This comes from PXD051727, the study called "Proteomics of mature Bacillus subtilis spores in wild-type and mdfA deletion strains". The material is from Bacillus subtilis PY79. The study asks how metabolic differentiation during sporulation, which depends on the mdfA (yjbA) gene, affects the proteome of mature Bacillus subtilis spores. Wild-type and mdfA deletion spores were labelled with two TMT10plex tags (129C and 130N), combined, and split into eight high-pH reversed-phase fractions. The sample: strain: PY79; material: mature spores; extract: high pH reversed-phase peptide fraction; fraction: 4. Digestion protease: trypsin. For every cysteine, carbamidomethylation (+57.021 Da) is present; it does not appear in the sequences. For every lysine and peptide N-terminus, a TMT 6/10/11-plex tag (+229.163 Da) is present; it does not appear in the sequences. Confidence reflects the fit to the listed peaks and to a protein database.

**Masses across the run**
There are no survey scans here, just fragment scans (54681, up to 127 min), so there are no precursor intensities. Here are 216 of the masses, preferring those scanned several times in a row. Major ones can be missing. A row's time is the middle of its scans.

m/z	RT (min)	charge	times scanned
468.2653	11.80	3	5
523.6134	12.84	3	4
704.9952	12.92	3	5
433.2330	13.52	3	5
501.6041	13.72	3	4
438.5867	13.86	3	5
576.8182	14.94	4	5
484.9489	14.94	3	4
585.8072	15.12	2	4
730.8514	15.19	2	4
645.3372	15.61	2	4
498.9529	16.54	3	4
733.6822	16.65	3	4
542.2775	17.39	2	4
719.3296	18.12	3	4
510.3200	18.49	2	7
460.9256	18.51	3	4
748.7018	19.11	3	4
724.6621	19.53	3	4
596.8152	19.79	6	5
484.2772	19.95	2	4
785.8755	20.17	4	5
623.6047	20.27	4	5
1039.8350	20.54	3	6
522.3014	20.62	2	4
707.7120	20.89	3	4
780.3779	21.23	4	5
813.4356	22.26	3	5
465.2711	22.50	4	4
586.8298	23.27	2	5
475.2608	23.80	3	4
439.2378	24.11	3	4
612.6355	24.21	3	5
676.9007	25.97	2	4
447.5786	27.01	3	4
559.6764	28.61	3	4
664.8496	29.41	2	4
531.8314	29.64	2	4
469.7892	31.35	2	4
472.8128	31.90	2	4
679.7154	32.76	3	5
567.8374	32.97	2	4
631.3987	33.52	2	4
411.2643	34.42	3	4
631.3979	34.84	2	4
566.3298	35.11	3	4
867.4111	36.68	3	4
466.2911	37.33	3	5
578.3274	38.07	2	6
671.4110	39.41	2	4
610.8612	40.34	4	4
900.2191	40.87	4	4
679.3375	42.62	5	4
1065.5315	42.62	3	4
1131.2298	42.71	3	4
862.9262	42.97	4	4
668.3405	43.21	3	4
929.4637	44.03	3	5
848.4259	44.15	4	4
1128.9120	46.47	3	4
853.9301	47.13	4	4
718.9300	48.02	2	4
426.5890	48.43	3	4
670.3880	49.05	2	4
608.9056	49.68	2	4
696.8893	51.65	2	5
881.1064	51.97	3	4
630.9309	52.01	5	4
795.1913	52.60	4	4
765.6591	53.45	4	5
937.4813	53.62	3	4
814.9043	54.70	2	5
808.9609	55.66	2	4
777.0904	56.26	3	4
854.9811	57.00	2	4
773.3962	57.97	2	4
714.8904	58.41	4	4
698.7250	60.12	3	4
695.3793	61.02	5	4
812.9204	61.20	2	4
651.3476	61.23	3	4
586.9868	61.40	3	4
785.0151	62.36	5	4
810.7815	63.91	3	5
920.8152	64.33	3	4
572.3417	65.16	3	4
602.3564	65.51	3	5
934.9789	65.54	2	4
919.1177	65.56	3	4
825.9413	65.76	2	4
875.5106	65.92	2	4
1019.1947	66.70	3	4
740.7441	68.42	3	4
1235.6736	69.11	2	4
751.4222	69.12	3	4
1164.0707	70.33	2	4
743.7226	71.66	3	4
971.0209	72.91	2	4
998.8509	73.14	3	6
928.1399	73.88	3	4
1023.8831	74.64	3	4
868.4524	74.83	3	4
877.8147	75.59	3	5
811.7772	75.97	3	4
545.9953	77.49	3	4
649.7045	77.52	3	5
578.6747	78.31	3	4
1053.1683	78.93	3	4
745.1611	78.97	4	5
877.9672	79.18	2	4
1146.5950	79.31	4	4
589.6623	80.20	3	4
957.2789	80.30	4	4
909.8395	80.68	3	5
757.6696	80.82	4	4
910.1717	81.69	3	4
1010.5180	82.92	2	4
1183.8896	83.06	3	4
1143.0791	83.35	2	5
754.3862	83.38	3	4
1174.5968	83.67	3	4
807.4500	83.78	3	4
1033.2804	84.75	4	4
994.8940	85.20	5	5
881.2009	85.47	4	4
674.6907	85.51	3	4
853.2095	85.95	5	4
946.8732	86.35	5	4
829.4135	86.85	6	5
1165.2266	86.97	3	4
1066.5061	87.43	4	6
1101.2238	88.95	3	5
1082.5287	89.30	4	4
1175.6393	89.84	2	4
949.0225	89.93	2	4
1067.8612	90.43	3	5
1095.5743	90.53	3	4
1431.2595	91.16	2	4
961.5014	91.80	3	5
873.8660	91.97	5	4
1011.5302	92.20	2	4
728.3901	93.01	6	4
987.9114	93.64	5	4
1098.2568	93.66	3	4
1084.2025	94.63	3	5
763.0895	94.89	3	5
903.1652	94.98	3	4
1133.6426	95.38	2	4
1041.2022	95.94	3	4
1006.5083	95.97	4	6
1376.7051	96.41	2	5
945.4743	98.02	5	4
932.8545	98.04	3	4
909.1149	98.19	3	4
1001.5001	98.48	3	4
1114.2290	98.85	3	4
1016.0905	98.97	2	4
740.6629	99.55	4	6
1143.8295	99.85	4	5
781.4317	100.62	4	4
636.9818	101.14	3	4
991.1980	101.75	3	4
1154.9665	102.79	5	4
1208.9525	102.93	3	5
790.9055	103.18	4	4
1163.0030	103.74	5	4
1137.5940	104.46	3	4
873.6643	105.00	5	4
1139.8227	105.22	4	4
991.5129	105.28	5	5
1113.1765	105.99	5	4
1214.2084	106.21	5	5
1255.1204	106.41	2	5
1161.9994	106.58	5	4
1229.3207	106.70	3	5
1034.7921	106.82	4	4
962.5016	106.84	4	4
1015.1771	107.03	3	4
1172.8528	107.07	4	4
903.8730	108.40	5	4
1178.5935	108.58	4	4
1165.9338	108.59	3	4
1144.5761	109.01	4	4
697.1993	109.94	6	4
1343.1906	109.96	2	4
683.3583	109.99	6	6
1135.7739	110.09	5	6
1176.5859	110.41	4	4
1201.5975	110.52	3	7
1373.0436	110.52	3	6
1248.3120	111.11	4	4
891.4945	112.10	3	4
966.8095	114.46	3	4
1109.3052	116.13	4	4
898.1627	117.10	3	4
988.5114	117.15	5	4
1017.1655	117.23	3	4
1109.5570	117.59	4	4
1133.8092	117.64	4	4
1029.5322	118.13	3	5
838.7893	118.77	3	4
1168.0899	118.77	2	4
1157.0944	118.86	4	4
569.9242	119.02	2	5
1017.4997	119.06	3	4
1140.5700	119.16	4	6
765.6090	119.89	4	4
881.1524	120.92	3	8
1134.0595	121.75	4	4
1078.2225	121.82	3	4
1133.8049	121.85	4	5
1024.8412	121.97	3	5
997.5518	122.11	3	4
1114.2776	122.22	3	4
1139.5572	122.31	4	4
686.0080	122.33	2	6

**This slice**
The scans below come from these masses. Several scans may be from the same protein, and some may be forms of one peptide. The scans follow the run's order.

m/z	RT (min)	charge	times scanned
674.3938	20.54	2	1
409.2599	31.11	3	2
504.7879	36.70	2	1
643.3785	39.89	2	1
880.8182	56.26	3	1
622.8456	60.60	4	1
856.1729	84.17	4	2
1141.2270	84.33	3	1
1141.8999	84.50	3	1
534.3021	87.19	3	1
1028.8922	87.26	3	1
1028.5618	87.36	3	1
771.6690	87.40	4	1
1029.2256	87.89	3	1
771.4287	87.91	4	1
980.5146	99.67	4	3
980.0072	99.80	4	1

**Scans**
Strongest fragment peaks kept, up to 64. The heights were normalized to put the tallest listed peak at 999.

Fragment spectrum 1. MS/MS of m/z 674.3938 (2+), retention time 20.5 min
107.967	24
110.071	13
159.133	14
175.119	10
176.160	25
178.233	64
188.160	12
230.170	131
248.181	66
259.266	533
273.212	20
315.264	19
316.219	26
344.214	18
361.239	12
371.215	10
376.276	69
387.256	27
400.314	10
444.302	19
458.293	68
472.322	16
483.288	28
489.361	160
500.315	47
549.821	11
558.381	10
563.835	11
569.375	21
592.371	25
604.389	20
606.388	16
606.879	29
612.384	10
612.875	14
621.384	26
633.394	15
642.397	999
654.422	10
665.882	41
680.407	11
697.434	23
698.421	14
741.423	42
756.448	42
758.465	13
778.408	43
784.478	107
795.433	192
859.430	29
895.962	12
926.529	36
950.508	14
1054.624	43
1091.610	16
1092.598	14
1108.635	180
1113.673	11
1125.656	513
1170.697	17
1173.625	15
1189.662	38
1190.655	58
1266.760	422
Explained peaks: 230.170 = intact tag, 316.219 = a1, 344.214 = b1, 376.276 = y1, 472.322 = a2, 483.288 = b2-NH3, 489.361 = y2, 500.315 = b2, 569.375 = a3, 604.389 = y3, 642.397 = p-CH4SO(2+), 665.882 = p-NH3(2+), 680.407 = b4-CH4SO, 784.478 = y5-CH4SO, 795.433 = b5-CH4SO, 859.430 = b5
Candidates, best first:
* NRPM[+15.9949]DIK [75%]
* none of these [25%]

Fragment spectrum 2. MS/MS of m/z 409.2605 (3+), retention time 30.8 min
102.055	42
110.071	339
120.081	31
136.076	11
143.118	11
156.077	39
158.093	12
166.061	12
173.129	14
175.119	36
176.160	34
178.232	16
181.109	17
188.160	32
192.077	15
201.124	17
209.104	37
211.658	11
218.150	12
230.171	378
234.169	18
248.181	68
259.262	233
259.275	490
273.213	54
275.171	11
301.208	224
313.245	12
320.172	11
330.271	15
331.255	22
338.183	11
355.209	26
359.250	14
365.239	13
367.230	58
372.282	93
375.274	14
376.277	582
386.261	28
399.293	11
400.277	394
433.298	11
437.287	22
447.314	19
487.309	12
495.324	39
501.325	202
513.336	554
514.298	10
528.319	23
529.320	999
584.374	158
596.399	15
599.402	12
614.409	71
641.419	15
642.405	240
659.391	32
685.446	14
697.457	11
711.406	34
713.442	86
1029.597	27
Explained peaks: 102.055 = Imm-E, 110.071 = Imm-H, 181.109 = internal AH-CO, 209.104 = internal AH, 230.171 = intact tag, 273.213 = a1, 301.208 = b1, 359.250 = y1-NH3, 372.282 = a2, 376.277 = y1, 400.277 = b2, 495.324 = y2-H2O, 501.325 = a3, 513.336 = y2, 529.320 = b3, 584.374 = y3, 614.409 = a4, 642.405 = b4, 685.446 = a5, 697.457 = y4, 713.442 = b5
Candidates, best first:
* AVEIAHK [99%]

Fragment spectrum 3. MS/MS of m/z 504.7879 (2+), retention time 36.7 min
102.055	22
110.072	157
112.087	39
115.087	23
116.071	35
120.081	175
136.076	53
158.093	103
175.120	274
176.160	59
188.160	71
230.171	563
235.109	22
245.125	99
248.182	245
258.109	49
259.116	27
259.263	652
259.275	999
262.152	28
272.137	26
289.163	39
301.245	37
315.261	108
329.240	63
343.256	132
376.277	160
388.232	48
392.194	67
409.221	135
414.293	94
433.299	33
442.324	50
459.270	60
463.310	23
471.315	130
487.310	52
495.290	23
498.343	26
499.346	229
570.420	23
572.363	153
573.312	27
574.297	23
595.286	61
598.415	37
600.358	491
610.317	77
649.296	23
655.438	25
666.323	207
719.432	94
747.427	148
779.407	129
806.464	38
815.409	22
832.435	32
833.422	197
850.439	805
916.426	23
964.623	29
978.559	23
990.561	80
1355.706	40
Explained peaks: 102.055 = Imm-E, 112.087 = Imm-R-NH3, 120.081 = Imm-F, 158.093 = y1-NH3, 175.120 = y1, 230.171 = intact tag, 245.125 = y2-NH3, 258.109 = internal AGE, 262.152 = y2, 315.261 = a1, 343.256 = b1, 392.194 = y3-NH3, 409.221 = y3, 414.293 = b2, 471.315 = b3, 572.363 = a4, 595.286 = y5, 600.358 = b4, 649.296 = y6-NH3, 666.323 = y6, 719.432 = a5, 747.427 = b5
Candidates, best first:
* LAGEFSR [99%]

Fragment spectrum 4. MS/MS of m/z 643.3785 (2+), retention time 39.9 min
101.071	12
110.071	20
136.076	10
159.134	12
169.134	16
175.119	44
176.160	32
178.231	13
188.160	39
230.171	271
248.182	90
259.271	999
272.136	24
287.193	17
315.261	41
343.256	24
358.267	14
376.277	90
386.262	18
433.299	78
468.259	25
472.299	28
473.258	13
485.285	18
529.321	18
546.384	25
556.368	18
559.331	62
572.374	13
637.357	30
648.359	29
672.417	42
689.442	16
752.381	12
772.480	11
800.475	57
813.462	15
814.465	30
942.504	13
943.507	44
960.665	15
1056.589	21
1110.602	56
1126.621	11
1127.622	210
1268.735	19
Explained peaks: 101.071 = Imm-Q, 175.119 = y1, 230.171 = intact tag, 272.136 = y2-NH3, 315.261 = a1, 343.256 = b1, 468.259 = y4-NH3, 472.299 = b2, 485.285 = y4, 559.331 = b3, 672.417 = b4, 772.480 = a5, 800.475 = b5, 813.462 = y7, 814.465 = y7 iso1, 942.504 = y8, 943.507 = y8 iso1
Candidates, best first:
* IESIQPVNR picked at isotope +1 [90%]

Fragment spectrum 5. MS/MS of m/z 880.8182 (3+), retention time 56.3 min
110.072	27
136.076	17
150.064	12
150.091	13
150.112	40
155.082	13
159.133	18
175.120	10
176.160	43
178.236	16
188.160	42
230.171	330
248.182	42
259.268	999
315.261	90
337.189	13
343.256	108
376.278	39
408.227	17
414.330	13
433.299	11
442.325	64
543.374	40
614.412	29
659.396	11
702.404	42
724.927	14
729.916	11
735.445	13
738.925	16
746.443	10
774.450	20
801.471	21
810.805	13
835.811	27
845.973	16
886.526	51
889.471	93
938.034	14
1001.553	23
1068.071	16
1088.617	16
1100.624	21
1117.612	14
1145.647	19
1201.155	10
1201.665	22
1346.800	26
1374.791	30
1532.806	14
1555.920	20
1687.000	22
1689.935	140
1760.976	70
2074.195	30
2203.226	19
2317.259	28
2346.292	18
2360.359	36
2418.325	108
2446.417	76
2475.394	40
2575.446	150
Explained peaks: 230.171 = intact tag, 315.261 = a1, 343.256 = b1, 414.330 = a2, 442.325 = b2, 543.374 = b3, 614.412 = b4, 702.404 = y4-CH4SO, 729.916 = b9-NH3(2+), 746.443 = a5, 774.450 = b5, 886.526 = y6-CH4SO, 889.471 = b6, 1001.553 = y7-CH4SO, 1100.624 = y8-CH4SO, 1201.665 = y9-CH4SO, 1346.800 = a8, 1374.791 = b8, 1687.000 = y11-CH4SO, 1689.935 = b11, 1760.976 = b12, 2360.359 = b15
Candidates, best first:
* LVTACDKQTVDAIKENM[+15.9949] picked at isotope +1 [95%]

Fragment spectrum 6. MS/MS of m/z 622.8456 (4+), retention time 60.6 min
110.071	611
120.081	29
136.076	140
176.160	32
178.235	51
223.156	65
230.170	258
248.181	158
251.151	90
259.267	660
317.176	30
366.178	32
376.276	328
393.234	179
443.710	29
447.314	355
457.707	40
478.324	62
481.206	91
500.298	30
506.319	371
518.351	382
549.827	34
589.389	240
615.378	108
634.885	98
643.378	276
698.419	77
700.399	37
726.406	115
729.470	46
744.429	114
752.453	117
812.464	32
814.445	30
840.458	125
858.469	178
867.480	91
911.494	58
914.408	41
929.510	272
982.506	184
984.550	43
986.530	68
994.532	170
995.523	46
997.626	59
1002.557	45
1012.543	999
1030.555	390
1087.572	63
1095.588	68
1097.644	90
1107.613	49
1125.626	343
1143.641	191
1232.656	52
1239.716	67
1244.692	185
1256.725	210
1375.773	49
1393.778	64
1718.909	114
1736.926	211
Explained peaks: 110.071 = Imm-H, 136.076 = Imm-Y, 223.156 = internal IH-CO, 230.170 = intact tag, 251.151 = internal IH, 366.178 = internal HID, 376.276 = y1, 393.234 = b1, 447.314 = y2, 478.324 = a2, 481.206 = internal HIDD, 506.319 = b2, 518.351 = y3, 589.389 = y4, 615.378 = a3, 643.378 = b3, 744.429 = b4, 752.453 = y5, 840.458 = b5-H2O, 858.469 = b5, 867.480 = y6, 911.494 = b6-H2O, 929.510 = b6, 982.506 = y7, 1002.557 = a7, 1012.543 = b7-H2O, 1030.555 = b7, 1095.588 = y8, 1125.626 = b8-H2O, 1143.641 = b8, 1232.656 = y9, 1244.692 = p(2+), 1256.725 = b9, 1375.773 = b10-H2O, 1393.778 = b10, 1718.909 = b13-H2O, 1736.926 = b13
Candidates, best first:
* YIHTNATIIHIDDYAAAK [99%]

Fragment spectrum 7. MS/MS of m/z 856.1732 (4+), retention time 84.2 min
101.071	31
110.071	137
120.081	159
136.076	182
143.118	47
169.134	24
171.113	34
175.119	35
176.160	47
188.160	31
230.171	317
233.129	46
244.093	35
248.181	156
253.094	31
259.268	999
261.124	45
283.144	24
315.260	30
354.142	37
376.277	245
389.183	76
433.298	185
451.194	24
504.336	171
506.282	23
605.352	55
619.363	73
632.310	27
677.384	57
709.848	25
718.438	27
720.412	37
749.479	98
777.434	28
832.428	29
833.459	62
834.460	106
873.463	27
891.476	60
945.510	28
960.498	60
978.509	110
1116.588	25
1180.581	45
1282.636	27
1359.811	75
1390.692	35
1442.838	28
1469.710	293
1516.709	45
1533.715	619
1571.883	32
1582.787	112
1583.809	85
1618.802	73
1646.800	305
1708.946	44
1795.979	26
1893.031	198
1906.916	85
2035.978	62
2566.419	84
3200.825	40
Explained peaks: 101.071 = Imm-Q, 110.071 = Imm-H, 120.081 = Imm-F, 136.076 = Imm-Y, 230.171 = intact tag, 233.129 = internal PY-CO, 244.093 = internal DAG, 253.094 = internal HD, 261.124 = internal PY, 354.142 = internal THD, 376.277 = y1, 389.183 = internal PYQ, 433.298 = y2, 504.336 = y3, 506.282 = b2, 605.352 = b3, 619.363 = y4, 709.848 = b10(2+), 718.438 = b4, 720.412 = y5, 777.434 = y6, 833.459 = b5, 834.460 = y7, 873.463 = y8-H2O, 891.476 = y8, 960.498 = y9-H2O, 978.509 = y9, 1116.588 = b8-CH4SO, 1180.581 = b8, 1469.710 = b11-CH4SO, 1533.715 = b11, 1618.802 = a12, 1646.800 = b12, 1906.916 = b14
Candidates, best first:
* EFVLDM[+15.9949]AETHDIPYQYFVSGGGTDAGK [99%]

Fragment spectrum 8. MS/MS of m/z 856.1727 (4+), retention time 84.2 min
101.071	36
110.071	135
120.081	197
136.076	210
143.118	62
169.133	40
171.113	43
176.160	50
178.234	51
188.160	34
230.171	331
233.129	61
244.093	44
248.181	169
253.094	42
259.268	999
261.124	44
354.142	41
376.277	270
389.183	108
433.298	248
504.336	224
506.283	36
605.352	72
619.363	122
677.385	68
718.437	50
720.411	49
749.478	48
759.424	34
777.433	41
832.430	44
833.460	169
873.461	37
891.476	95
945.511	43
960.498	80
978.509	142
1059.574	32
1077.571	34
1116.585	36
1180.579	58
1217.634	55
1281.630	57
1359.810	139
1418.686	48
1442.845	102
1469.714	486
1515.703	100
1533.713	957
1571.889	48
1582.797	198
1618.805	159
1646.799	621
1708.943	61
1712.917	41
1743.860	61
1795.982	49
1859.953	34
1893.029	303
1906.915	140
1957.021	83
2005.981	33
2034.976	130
Same precursor as scan 7 and at about the same time. Recurring here: that scan's y1, y2, y3, y4, y5, y6, y8 and y9.
Explained peaks: 101.071 = Imm-Q, 110.071 = Imm-H, 120.081 = Imm-F, 136.076 = Imm-Y, 230.171 = intact tag, 233.129 = internal PY-CO, 244.093 = internal DAG, 253.094 = internal HD, 261.124 = internal PY, 354.142 = internal THD, 376.277 = y1, 389.183 = internal PYQ, 433.298 = y2, 504.336 = y3, 506.283 = b2, 605.352 = b3, 619.363 = y4, 718.437 = b4, 720.411 = y5, 759.424 = y6-H2O, 777.433 = y6, 833.460 = b5, 873.461 = y8-H2O, 891.476 = y8, 960.498 = y9-H2O, 978.509 = y9, 1059.574 = y10-H2O, 1077.571 = y10, 1116.585 = b8-CH4SO, 1180.579 = b8, 1217.634 = b9-CH4SO, 1281.630 = b9, 1418.686 = b10, 1469.714 = b11-CH4SO, 1515.703 = b11-H2O, 1533.713 = b11, 1582.797 = b12-CH4SO, 1618.805 = a12, 1646.799 = b12, 1743.860 = b13, 1906.915 = b14, 2034.976 = b15
Candidates, best first:
* EFVLDM[+15.9949]AETHDIPYQYFVSGGGTDAGK [99%]

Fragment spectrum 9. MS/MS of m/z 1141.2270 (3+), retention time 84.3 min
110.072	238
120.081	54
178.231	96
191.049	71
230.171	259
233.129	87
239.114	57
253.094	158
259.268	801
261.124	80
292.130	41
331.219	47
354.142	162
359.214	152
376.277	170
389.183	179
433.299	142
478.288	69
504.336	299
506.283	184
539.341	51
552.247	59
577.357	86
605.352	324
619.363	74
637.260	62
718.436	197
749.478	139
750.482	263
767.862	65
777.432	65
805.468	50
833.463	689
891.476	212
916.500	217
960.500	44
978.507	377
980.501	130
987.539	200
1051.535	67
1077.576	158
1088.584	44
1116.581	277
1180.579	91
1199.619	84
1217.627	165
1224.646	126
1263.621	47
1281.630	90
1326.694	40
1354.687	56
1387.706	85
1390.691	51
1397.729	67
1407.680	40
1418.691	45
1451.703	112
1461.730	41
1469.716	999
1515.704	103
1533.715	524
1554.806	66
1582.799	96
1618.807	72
Same neutral mass as scan 8, at another charge and at about the same time. Recurring here: scan 8's y1, y2, y3, y4, y6, y8, y9 and y10.
Explained peaks: 110.072 = Imm-H, 120.081 = Imm-F, 230.171 = intact tag, 233.129 = internal PY-CO, 239.114 = internal TH, 253.094 = internal HD, 261.124 = internal PY, 292.130 = internal YQ, 331.219 = a1, 354.142 = internal THD, 359.214 = b1, 376.277 = y1, 389.183 = internal PYQ, 433.299 = y2, 478.288 = a2, 504.336 = y3, 506.283 = b2, 552.247 = internal PYQY, 577.357 = a3, 605.352 = b3, 619.363 = y4, 718.436 = b4, 777.432 = y6, 805.468 = a5, 833.463 = b5, 891.476 = y8, 916.500 = b6-CH4SO, 960.500 = y9-H2O, 978.507 = y9, 980.501 = b6, 987.539 = b7-CH4SO, 1051.535 = b7, 1077.576 = y10, 1116.581 = b8-CH4SO, 1180.579 = b8, 1217.627 = b9-CH4SO, 1224.646 = y11, 1263.621 = b9-H2O, 1281.630 = b9, 1354.687 = b10-CH4SO, 1387.706 = y12, 1390.691 = a10, 1418.691 = b10, 1469.716 = b11-CH4SO, 1515.704 = b11-H2O, 1533.715 = b11, 1582.799 = b12-CH4SO
Candidates, best first:
* EFVLDM[+15.9949]AETHDIPYQYFVSGGGTDAGK [99%]

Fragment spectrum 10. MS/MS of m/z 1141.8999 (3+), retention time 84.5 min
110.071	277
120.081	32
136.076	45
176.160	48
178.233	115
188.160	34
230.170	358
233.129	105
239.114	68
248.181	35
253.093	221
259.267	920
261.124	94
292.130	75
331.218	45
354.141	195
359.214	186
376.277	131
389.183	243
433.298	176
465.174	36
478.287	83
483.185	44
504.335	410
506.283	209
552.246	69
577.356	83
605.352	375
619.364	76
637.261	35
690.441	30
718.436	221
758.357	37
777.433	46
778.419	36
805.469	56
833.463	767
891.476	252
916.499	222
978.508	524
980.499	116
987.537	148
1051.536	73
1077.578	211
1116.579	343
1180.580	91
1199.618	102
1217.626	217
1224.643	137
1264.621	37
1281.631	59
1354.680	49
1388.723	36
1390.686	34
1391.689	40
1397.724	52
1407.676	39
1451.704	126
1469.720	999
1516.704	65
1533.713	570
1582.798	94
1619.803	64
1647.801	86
Explained peaks: 110.071 = Imm-H, 120.081 = Imm-F, 136.076 = Imm-Y, 230.170 = intact tag, 233.129 = internal PY-CO, 239.114 = internal TH, 253.093 = internal HD, 261.124 = internal PY, 292.130 = internal YQ, 331.218 = a1, 354.141 = internal THD, 359.214 = b1, 376.277 = y1, 389.183 = internal PYQ, 433.298 = y2, 478.287 = a2, 483.185 = internal ETHD, 504.335 = y3, 506.283 = b2, 552.246 = internal PYQY, 577.356 = a3, 605.352 = b3, 619.364 = y4, 690.441 = a4, 718.436 = b4, 758.357 = b11-H2O(2+), 777.433 = y6, 805.469 = a5, 833.463 = b5, 891.476 = y8, 916.499 = b6-CH4SO, 978.508 = y9, 980.499 = b6, 987.537 = b7-CH4SO, 1051.536 = b7, 1077.578 = y10, 1116.579 = b8-CH4SO, 1180.580 = b8, 1217.626 = b9-CH4SO, 1224.643 = y11, 1281.631 = b9, 1354.680 = b10-CH4SO, 1469.720 = b11-CH4SO, 1533.713 = b11, 1582.798 = b12-CH4SO
Candidates, best first:
* EFVLDM[+15.9949]AETHDIPYQYFVSGGGTDAGK picked at isotope +2 [98%]

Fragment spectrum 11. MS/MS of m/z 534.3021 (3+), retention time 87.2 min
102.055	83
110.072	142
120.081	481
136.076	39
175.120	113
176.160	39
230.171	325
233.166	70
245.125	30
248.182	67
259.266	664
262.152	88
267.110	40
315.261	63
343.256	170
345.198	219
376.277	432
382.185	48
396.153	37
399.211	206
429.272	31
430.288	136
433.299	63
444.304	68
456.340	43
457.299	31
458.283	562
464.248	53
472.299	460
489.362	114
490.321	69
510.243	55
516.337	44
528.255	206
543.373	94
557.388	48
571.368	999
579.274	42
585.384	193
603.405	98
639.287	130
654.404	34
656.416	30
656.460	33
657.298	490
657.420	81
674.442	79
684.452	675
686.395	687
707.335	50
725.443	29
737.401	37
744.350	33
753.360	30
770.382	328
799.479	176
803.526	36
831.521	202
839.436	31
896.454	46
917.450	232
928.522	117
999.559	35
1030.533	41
Explained peaks: 102.055 = Imm-E, 110.072 = Imm-H, 120.081 = Imm-F, 175.120 = y1, 230.171 = intact tag, 245.125 = y2-NH3, 262.152 = y2, 267.110 = internal EH, 345.198 = b1, 382.185 = y3-NH3, 396.153 = internal EEH, 399.211 = y3, 430.288 = a2, 458.283 = b2, 510.243 = y4-H2O, 528.255 = y4, 543.373 = a3, 571.368 = b3, 639.287 = y5-H2O, 656.460 = a4, 657.298 = y5, 684.452 = b4, 753.360 = y6-NH3, 770.382 = y6, 803.526 = a5, 831.521 = b5, 917.450 = y7, 1030.533 = y8
Candidates, best first:
* DILLFIEEHSR [99%]

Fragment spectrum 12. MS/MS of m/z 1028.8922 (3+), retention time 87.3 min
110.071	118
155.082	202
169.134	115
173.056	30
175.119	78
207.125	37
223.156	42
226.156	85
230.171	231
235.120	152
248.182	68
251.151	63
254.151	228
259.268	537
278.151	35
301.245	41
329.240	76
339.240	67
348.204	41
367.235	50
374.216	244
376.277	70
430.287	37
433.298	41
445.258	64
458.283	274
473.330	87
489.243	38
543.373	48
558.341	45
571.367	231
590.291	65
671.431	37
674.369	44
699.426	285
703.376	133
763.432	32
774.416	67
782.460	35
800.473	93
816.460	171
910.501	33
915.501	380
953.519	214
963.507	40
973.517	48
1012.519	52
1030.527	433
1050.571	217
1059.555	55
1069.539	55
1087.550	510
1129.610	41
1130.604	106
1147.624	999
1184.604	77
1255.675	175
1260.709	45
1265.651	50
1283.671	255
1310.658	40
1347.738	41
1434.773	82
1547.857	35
Explained peaks: 110.071 = Imm-H, 155.082 = internal GP, 173.056 = internal N[+0.9840]G, 175.119 = y1, 207.125 = internal PH-CO, 223.156 = internal HL-CO, 230.171 = intact tag, 235.120 = internal PH, 251.151 = internal HL, 254.151 = internal GPV, 301.245 = a1, 329.240 = b1, 348.204 = internal PHL, 367.235 = internal PGVI, 374.216 = y3, 430.287 = a2, 445.258 = internal IPPH, 458.283 = b2, 489.243 = y4, 543.373 = a3, 558.341 = internal PPHLL, 571.367 = b3, 590.291 = y5, 671.431 = a4, 674.369 = y12(2+), 699.426 = b4, 703.376 = y6, 782.460 = b5-H2O, 800.473 = b5, 816.460 = y7, 915.501 = b6, 953.519 = y8, 1012.519 = b7-H2O, 1030.527 = b7, 1050.571 = y9, 1059.555 = a8, 1069.539 = b8-H2O, 1087.550 = b8, 1129.610 = y10-H2O, 1130.604 = y10-NH3, 1147.624 = y10, 1184.604 = b9, 1255.675 = a10, 1260.709 = y11, 1265.651 = b10-H2O, 1283.671 = b10, 1347.738 = y12, 1434.773 = y13, 1547.857 = y14
Candidates, best first:
* VEIQTDN[+0.9840]GPVPGVISSIPPHLLTDAQR picked at isotope +1 [90%]

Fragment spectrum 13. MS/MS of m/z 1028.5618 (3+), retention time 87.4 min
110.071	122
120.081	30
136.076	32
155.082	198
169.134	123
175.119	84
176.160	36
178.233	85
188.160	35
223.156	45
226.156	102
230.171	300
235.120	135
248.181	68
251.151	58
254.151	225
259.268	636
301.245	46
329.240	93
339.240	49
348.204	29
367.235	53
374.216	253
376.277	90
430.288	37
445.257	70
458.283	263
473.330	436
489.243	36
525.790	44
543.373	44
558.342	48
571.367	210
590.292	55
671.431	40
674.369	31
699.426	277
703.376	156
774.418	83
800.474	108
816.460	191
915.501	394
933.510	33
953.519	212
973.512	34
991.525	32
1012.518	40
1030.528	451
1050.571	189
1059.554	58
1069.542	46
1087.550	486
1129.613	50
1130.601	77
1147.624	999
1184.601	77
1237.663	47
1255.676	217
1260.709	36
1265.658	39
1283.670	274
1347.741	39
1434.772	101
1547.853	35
Explained peaks: 110.071 = Imm-H, 155.082 = internal GP, 175.119 = y1, 223.156 = internal HL-CO, 230.171 = intact tag, 235.120 = internal PH, 251.151 = internal HL, 254.151 = internal GPV, 301.245 = a1, 329.240 = b1, 348.204 = internal PHL, 367.235 = internal PGVI, 374.216 = y3, 430.288 = a2, 445.257 = internal IPPH, 458.283 = b2, 489.243 = y4, 525.790 = y9(2+), 543.373 = a3, 558.342 = internal PPHLL, 571.367 = b3, 590.292 = y5, 671.431 = a4, 674.369 = y12(2+), 699.426 = b4, 703.376 = y6, 800.474 = b5, 816.460 = y7, 915.501 = b6, 953.519 = y8, 1012.518 = b7-H2O, 1030.528 = b7, 1050.571 = y9, 1059.554 = a8, 1069.542 = b8-H2O, 1087.550 = b8, 1129.613 = y10-H2O, 1130.601 = y10-NH3, 1147.624 = y10, 1184.601 = b9, 1255.676 = a10, 1260.709 = y11, 1265.658 = b10-H2O, 1283.670 = b10, 1347.741 = y12, 1434.772 = y13, 1547.853 = y14
Candidates, best first:
* VEIQTDN[+0.9840]GPVPGVISSIPPHLLTDAQR [99%]

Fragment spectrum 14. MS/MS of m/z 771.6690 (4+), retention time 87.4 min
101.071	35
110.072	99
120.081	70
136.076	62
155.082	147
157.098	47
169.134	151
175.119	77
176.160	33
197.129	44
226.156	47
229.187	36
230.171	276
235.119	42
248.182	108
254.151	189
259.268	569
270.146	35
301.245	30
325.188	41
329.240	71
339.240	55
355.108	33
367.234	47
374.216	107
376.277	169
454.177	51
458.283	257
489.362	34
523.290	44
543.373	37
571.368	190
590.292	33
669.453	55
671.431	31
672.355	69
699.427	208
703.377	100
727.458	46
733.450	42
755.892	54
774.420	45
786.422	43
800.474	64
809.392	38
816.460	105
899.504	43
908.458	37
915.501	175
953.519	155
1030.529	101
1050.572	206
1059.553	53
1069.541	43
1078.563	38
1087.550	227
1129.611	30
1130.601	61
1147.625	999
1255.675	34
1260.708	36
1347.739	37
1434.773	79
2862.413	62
Same neutral mass as scan 13, in a different charge state and at about the same time. Shared peaks include scan 13's y6, y7, y8, y9, y10, y11, y12 and y13.
Explained peaks: 101.071 = Imm-Q, 110.072 = Imm-H, 155.082 = internal GP, 157.098 = internal GV, 169.134 = internal PV-CO, 175.119 = y1, 197.129 = internal PV, 230.171 = intact tag, 235.119 = internal PH, 254.151 = internal GPV, 301.245 = a1, 329.240 = b1, 367.234 = internal PGVI, 374.216 = y3, 458.283 = b2, 543.373 = a3, 571.368 = b3, 590.292 = y5, 671.431 = a4, 699.427 = b4, 703.377 = y6, 800.474 = b5, 816.460 = y7, 915.501 = b6, 953.519 = y8, 1030.529 = b7, 1050.572 = y9, 1059.553 = a8, 1069.541 = b8-H2O, 1087.550 = b8, 1129.611 = y10-H2O, 1130.601 = y10-NH3, 1147.625 = y10, 1260.708 = y11, 1347.739 = y12, 1434.773 = y13
Candidates, best first:
* VEIQTDN[+0.9840]GPVPGVISSIPPHLLTDAQR [90%]

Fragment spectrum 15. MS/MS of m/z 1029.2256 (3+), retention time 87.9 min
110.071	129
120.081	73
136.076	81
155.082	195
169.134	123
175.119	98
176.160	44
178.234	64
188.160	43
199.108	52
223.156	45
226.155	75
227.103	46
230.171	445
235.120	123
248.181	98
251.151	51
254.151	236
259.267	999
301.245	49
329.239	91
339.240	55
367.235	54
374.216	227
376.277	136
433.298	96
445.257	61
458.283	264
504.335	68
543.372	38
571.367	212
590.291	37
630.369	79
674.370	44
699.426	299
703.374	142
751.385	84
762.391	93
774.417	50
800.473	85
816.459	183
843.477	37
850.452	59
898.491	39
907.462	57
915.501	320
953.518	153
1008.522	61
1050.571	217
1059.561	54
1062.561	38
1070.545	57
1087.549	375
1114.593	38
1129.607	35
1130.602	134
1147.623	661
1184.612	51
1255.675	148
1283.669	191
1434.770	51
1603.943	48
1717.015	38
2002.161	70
Explained peaks: 110.071 = Imm-H, 155.082 = internal GP, 175.119 = y1, 223.156 = internal HL-CO, 230.171 = intact tag, 235.120 = internal PH, 251.151 = internal HL, 254.151 = internal GPV, 301.245 = a1, 329.239 = b1, 367.235 = internal PGVI, 374.216 = y3, 445.257 = internal IPPH, 458.283 = b2, 543.372 = a3, 571.367 = b3, 590.291 = y5, 674.370 = y12(2+), 699.426 = b4, 703.374 = y6, 800.473 = b5, 816.459 = y7, 843.477 = y16-H2O(2+), 915.501 = b6, 953.518 = y8, 1050.571 = y9, 1059.561 = a8, 1087.549 = b8, 1129.607 = y10-H2O, 1130.602 = y10-NH3, 1147.623 = y10, 1184.612 = b9, 1255.675 = a10, 1283.669 = b10, 1434.770 = y13
Candidates, best first:
* VEIQTDN[+0.9840]GPVPGVISSIPPHLLTDAQR picked at isotope +2 [90%]

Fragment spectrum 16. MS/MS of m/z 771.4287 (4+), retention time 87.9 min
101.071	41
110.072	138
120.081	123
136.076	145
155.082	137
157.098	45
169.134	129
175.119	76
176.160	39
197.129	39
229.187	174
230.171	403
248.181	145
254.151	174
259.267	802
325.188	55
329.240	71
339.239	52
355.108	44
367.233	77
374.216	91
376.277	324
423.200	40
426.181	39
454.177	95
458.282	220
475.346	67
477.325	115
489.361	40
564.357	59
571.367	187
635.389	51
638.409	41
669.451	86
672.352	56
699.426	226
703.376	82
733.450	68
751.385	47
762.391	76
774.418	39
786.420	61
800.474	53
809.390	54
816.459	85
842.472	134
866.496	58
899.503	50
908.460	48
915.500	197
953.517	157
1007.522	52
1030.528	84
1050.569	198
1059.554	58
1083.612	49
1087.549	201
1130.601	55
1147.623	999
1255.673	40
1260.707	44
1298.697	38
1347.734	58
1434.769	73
Compared with scan 14, this peptide measures about 0.96 Da lighter. Shared peaks include scan 14's y6, y7, y8, y9, y10, y11, y12 and y13.
Explained peaks: 101.071 = Imm-Q, 110.072 = Imm-H, 175.119 = y1, 230.171 = intact tag, 254.151 = internal GPV, 329.240 = b1, 367.233 = internal PGVI, 374.216 = y3, 458.282 = b2, 571.367 = b3, 699.426 = b4, 703.376 = y6, 800.474 = b5, 816.459 = y7, 915.500 = b6, 953.517 = y8, 1050.569 = y9, 1130.601 = y10-NH3, 1147.623 = y10, 1260.707 = y11, 1347.734 = y12, 1434.769 = y13
Candidates, best first:
* VEIQTDNGPVPGVISSIPPHLLTDAQR [90%]

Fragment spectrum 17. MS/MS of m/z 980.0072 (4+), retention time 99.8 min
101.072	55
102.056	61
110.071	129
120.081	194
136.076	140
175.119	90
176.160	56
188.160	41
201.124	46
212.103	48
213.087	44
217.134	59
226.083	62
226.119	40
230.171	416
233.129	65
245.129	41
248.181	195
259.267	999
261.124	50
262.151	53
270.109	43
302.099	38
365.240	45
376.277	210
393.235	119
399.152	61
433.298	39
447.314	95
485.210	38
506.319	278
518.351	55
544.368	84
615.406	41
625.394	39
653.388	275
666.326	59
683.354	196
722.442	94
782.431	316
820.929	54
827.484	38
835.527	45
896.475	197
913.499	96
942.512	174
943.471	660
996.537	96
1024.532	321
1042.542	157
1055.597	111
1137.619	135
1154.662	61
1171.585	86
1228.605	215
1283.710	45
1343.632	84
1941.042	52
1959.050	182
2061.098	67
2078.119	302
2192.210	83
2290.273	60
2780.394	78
Explained peaks: 101.072 = Imm-Q, 102.056 = Imm-E, 120.081 = Imm-F, 136.076 = Imm-Y, 175.119 = y1, 201.124 = internal SL, 213.087 = internal PN[+0.9840], 217.134 = internal PF-CO, 230.171 = intact tag, 233.129 = internal PY-CO, 245.129 = internal PF, 261.124 = internal PY, 270.109 = internal GPN[+0.9840], 302.099 = internal N[+0.9840]GE, 365.240 = a1, 393.235 = b1, 399.152 = internal EGPN[+0.9840], 506.319 = b2, 615.406 = internal GSLK, 625.394 = a3, 653.388 = b3, 666.326 = y5-NH3, 683.354 = y5, 782.431 = b4, 827.484 = internal PGSLKD, 896.475 = b5, 943.471 = y7, 996.537 = a6, 1024.532 = b6, 1042.542 = y8, 1137.619 = b7, 1171.585 = y9, 1228.605 = y10, 1343.632 = y11, 2061.098 = b14-H2O, 2192.210 = b15, 2780.394 = y23
Candidates, best first:
* YIFENQLPGSLKDDIVEGPN[+0.9840]GEVPYPFTYR [90%]

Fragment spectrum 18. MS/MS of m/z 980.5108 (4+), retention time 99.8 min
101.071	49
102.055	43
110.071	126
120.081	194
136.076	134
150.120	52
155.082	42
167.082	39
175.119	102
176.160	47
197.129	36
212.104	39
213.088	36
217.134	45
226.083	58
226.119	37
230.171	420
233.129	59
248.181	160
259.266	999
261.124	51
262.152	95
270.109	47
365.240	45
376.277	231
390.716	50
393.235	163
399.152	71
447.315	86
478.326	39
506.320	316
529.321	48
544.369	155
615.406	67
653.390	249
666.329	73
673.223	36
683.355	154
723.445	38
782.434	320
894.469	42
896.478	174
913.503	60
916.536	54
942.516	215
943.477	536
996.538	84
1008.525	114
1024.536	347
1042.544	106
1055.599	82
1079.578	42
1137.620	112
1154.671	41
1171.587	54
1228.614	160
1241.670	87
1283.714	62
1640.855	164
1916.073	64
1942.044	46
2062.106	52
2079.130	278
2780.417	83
Explained peaks: 101.071 = Imm-Q, 102.055 = Imm-E, 120.081 = Imm-F, 136.076 = Imm-Y, 155.082 = internal PG, 175.119 = y1, 197.129 = internal VP, 213.088 = internal PN[+0.9840], 230.171 = intact tag, 233.129 = internal PY-CO, 261.124 = internal PY, 270.109 = internal GPN[+0.9840], 365.240 = a1, 393.235 = b1, 399.152 = internal EGPN[+0.9840], 478.326 = a2, 506.320 = b2, 615.406 = internal GSLK, 653.390 = b3, 666.329 = y5-NH3, 683.355 = y5, 782.434 = b4, 896.478 = b5, 916.536 = b12-NH3(2+), 943.477 = y7, 996.538 = a6, 1024.536 = b6, 1042.544 = y8, 1137.620 = b7, 1171.587 = y9, 1228.614 = y10, 2062.106 = b14-NH3, 2079.130 = b14, 2780.417 = y23
Candidates, best first:
* YIFENQLPGSLKDDIVEGPN[+0.9840]GEVPYPFTYR picked at isotope +2 [85%]
* none of these [15%]

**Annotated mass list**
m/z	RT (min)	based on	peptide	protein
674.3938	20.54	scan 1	NRPM[+15.9949]DIK (uncertain)	ytoP, if the peptide is right
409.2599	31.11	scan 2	AVEIAHK	trhP2
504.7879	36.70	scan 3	LAGEFSR	trhP2
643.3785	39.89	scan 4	IESIQPVNR picked at isotope +1	trhP2
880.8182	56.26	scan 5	LVTACDKQTVDAIKENM[+15.9949] picked at isotope +1	ytoP
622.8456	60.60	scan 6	YIHTNATIIHIDDYAAAK	ytoP
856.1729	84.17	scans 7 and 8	EFVLDM[+15.9949]AETHDIPYQYFVSGGGTDAGK	ytoP
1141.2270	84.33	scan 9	EFVLDM[+15.9949]AETHDIPYQYFVSGGGTDAGK	ytoP
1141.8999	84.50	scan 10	EFVLDM[+15.9949]AETHDIPYQYFVSGGGTDAGK picked at isotope +2	ytoP
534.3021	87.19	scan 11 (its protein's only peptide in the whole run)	DILLFIEEHSR	spoVR (rests on one peptide)
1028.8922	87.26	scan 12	VEIQTDN[+0.9840]GPVPGVISSIPPHLLTDAQR picked at isotope +1	ytoP
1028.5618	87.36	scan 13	VEIQTDN[+0.9840]GPVPGVISSIPPHLLTDAQR	ytoP
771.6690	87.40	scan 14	VEIQTDN[+0.9840]GPVPGVISSIPPHLLTDAQR	ytoP
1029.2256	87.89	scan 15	VEIQTDN[+0.9840]GPVPGVISSIPPHLLTDAQR picked at isotope +2	ytoP
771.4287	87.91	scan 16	VEIQTDNGPVPGVISSIPPHLLTDAQR	ytoP
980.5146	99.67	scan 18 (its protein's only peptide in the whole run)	YIFENQLPGSLKDDIVEGPN[+0.9840]GEVPYPFTYR picked at isotope +2	Oxalate decarboxylase OxdD (A0A0D1KBF4) (rests on one peptide)
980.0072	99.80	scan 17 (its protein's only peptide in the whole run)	YIFENQLPGSLKDDIVEGPN[+0.9840]GEVPYPFTYR	Oxalate decarboxylase OxdD (A0A0D1KBF4) (rests on one peptide)

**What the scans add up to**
- Scans 2, 3 and 4: 3 peptides of tRNA hydroxylation protein P2 (trhP2, O32035). These scans cover residues 38-44, 50-56 and 288-296 of its 309 residues.
- Scans 5, 6, 7, 8, 9, 10, 12, 13, 14, 15 and 16: 4 peptides of Putative aminopeptidase YtoP (ytoP, O34924). These scans cover residues 101-127, 273-299, 318-335 and 341-357 of its 357 residues. Scan 1 may belong here too.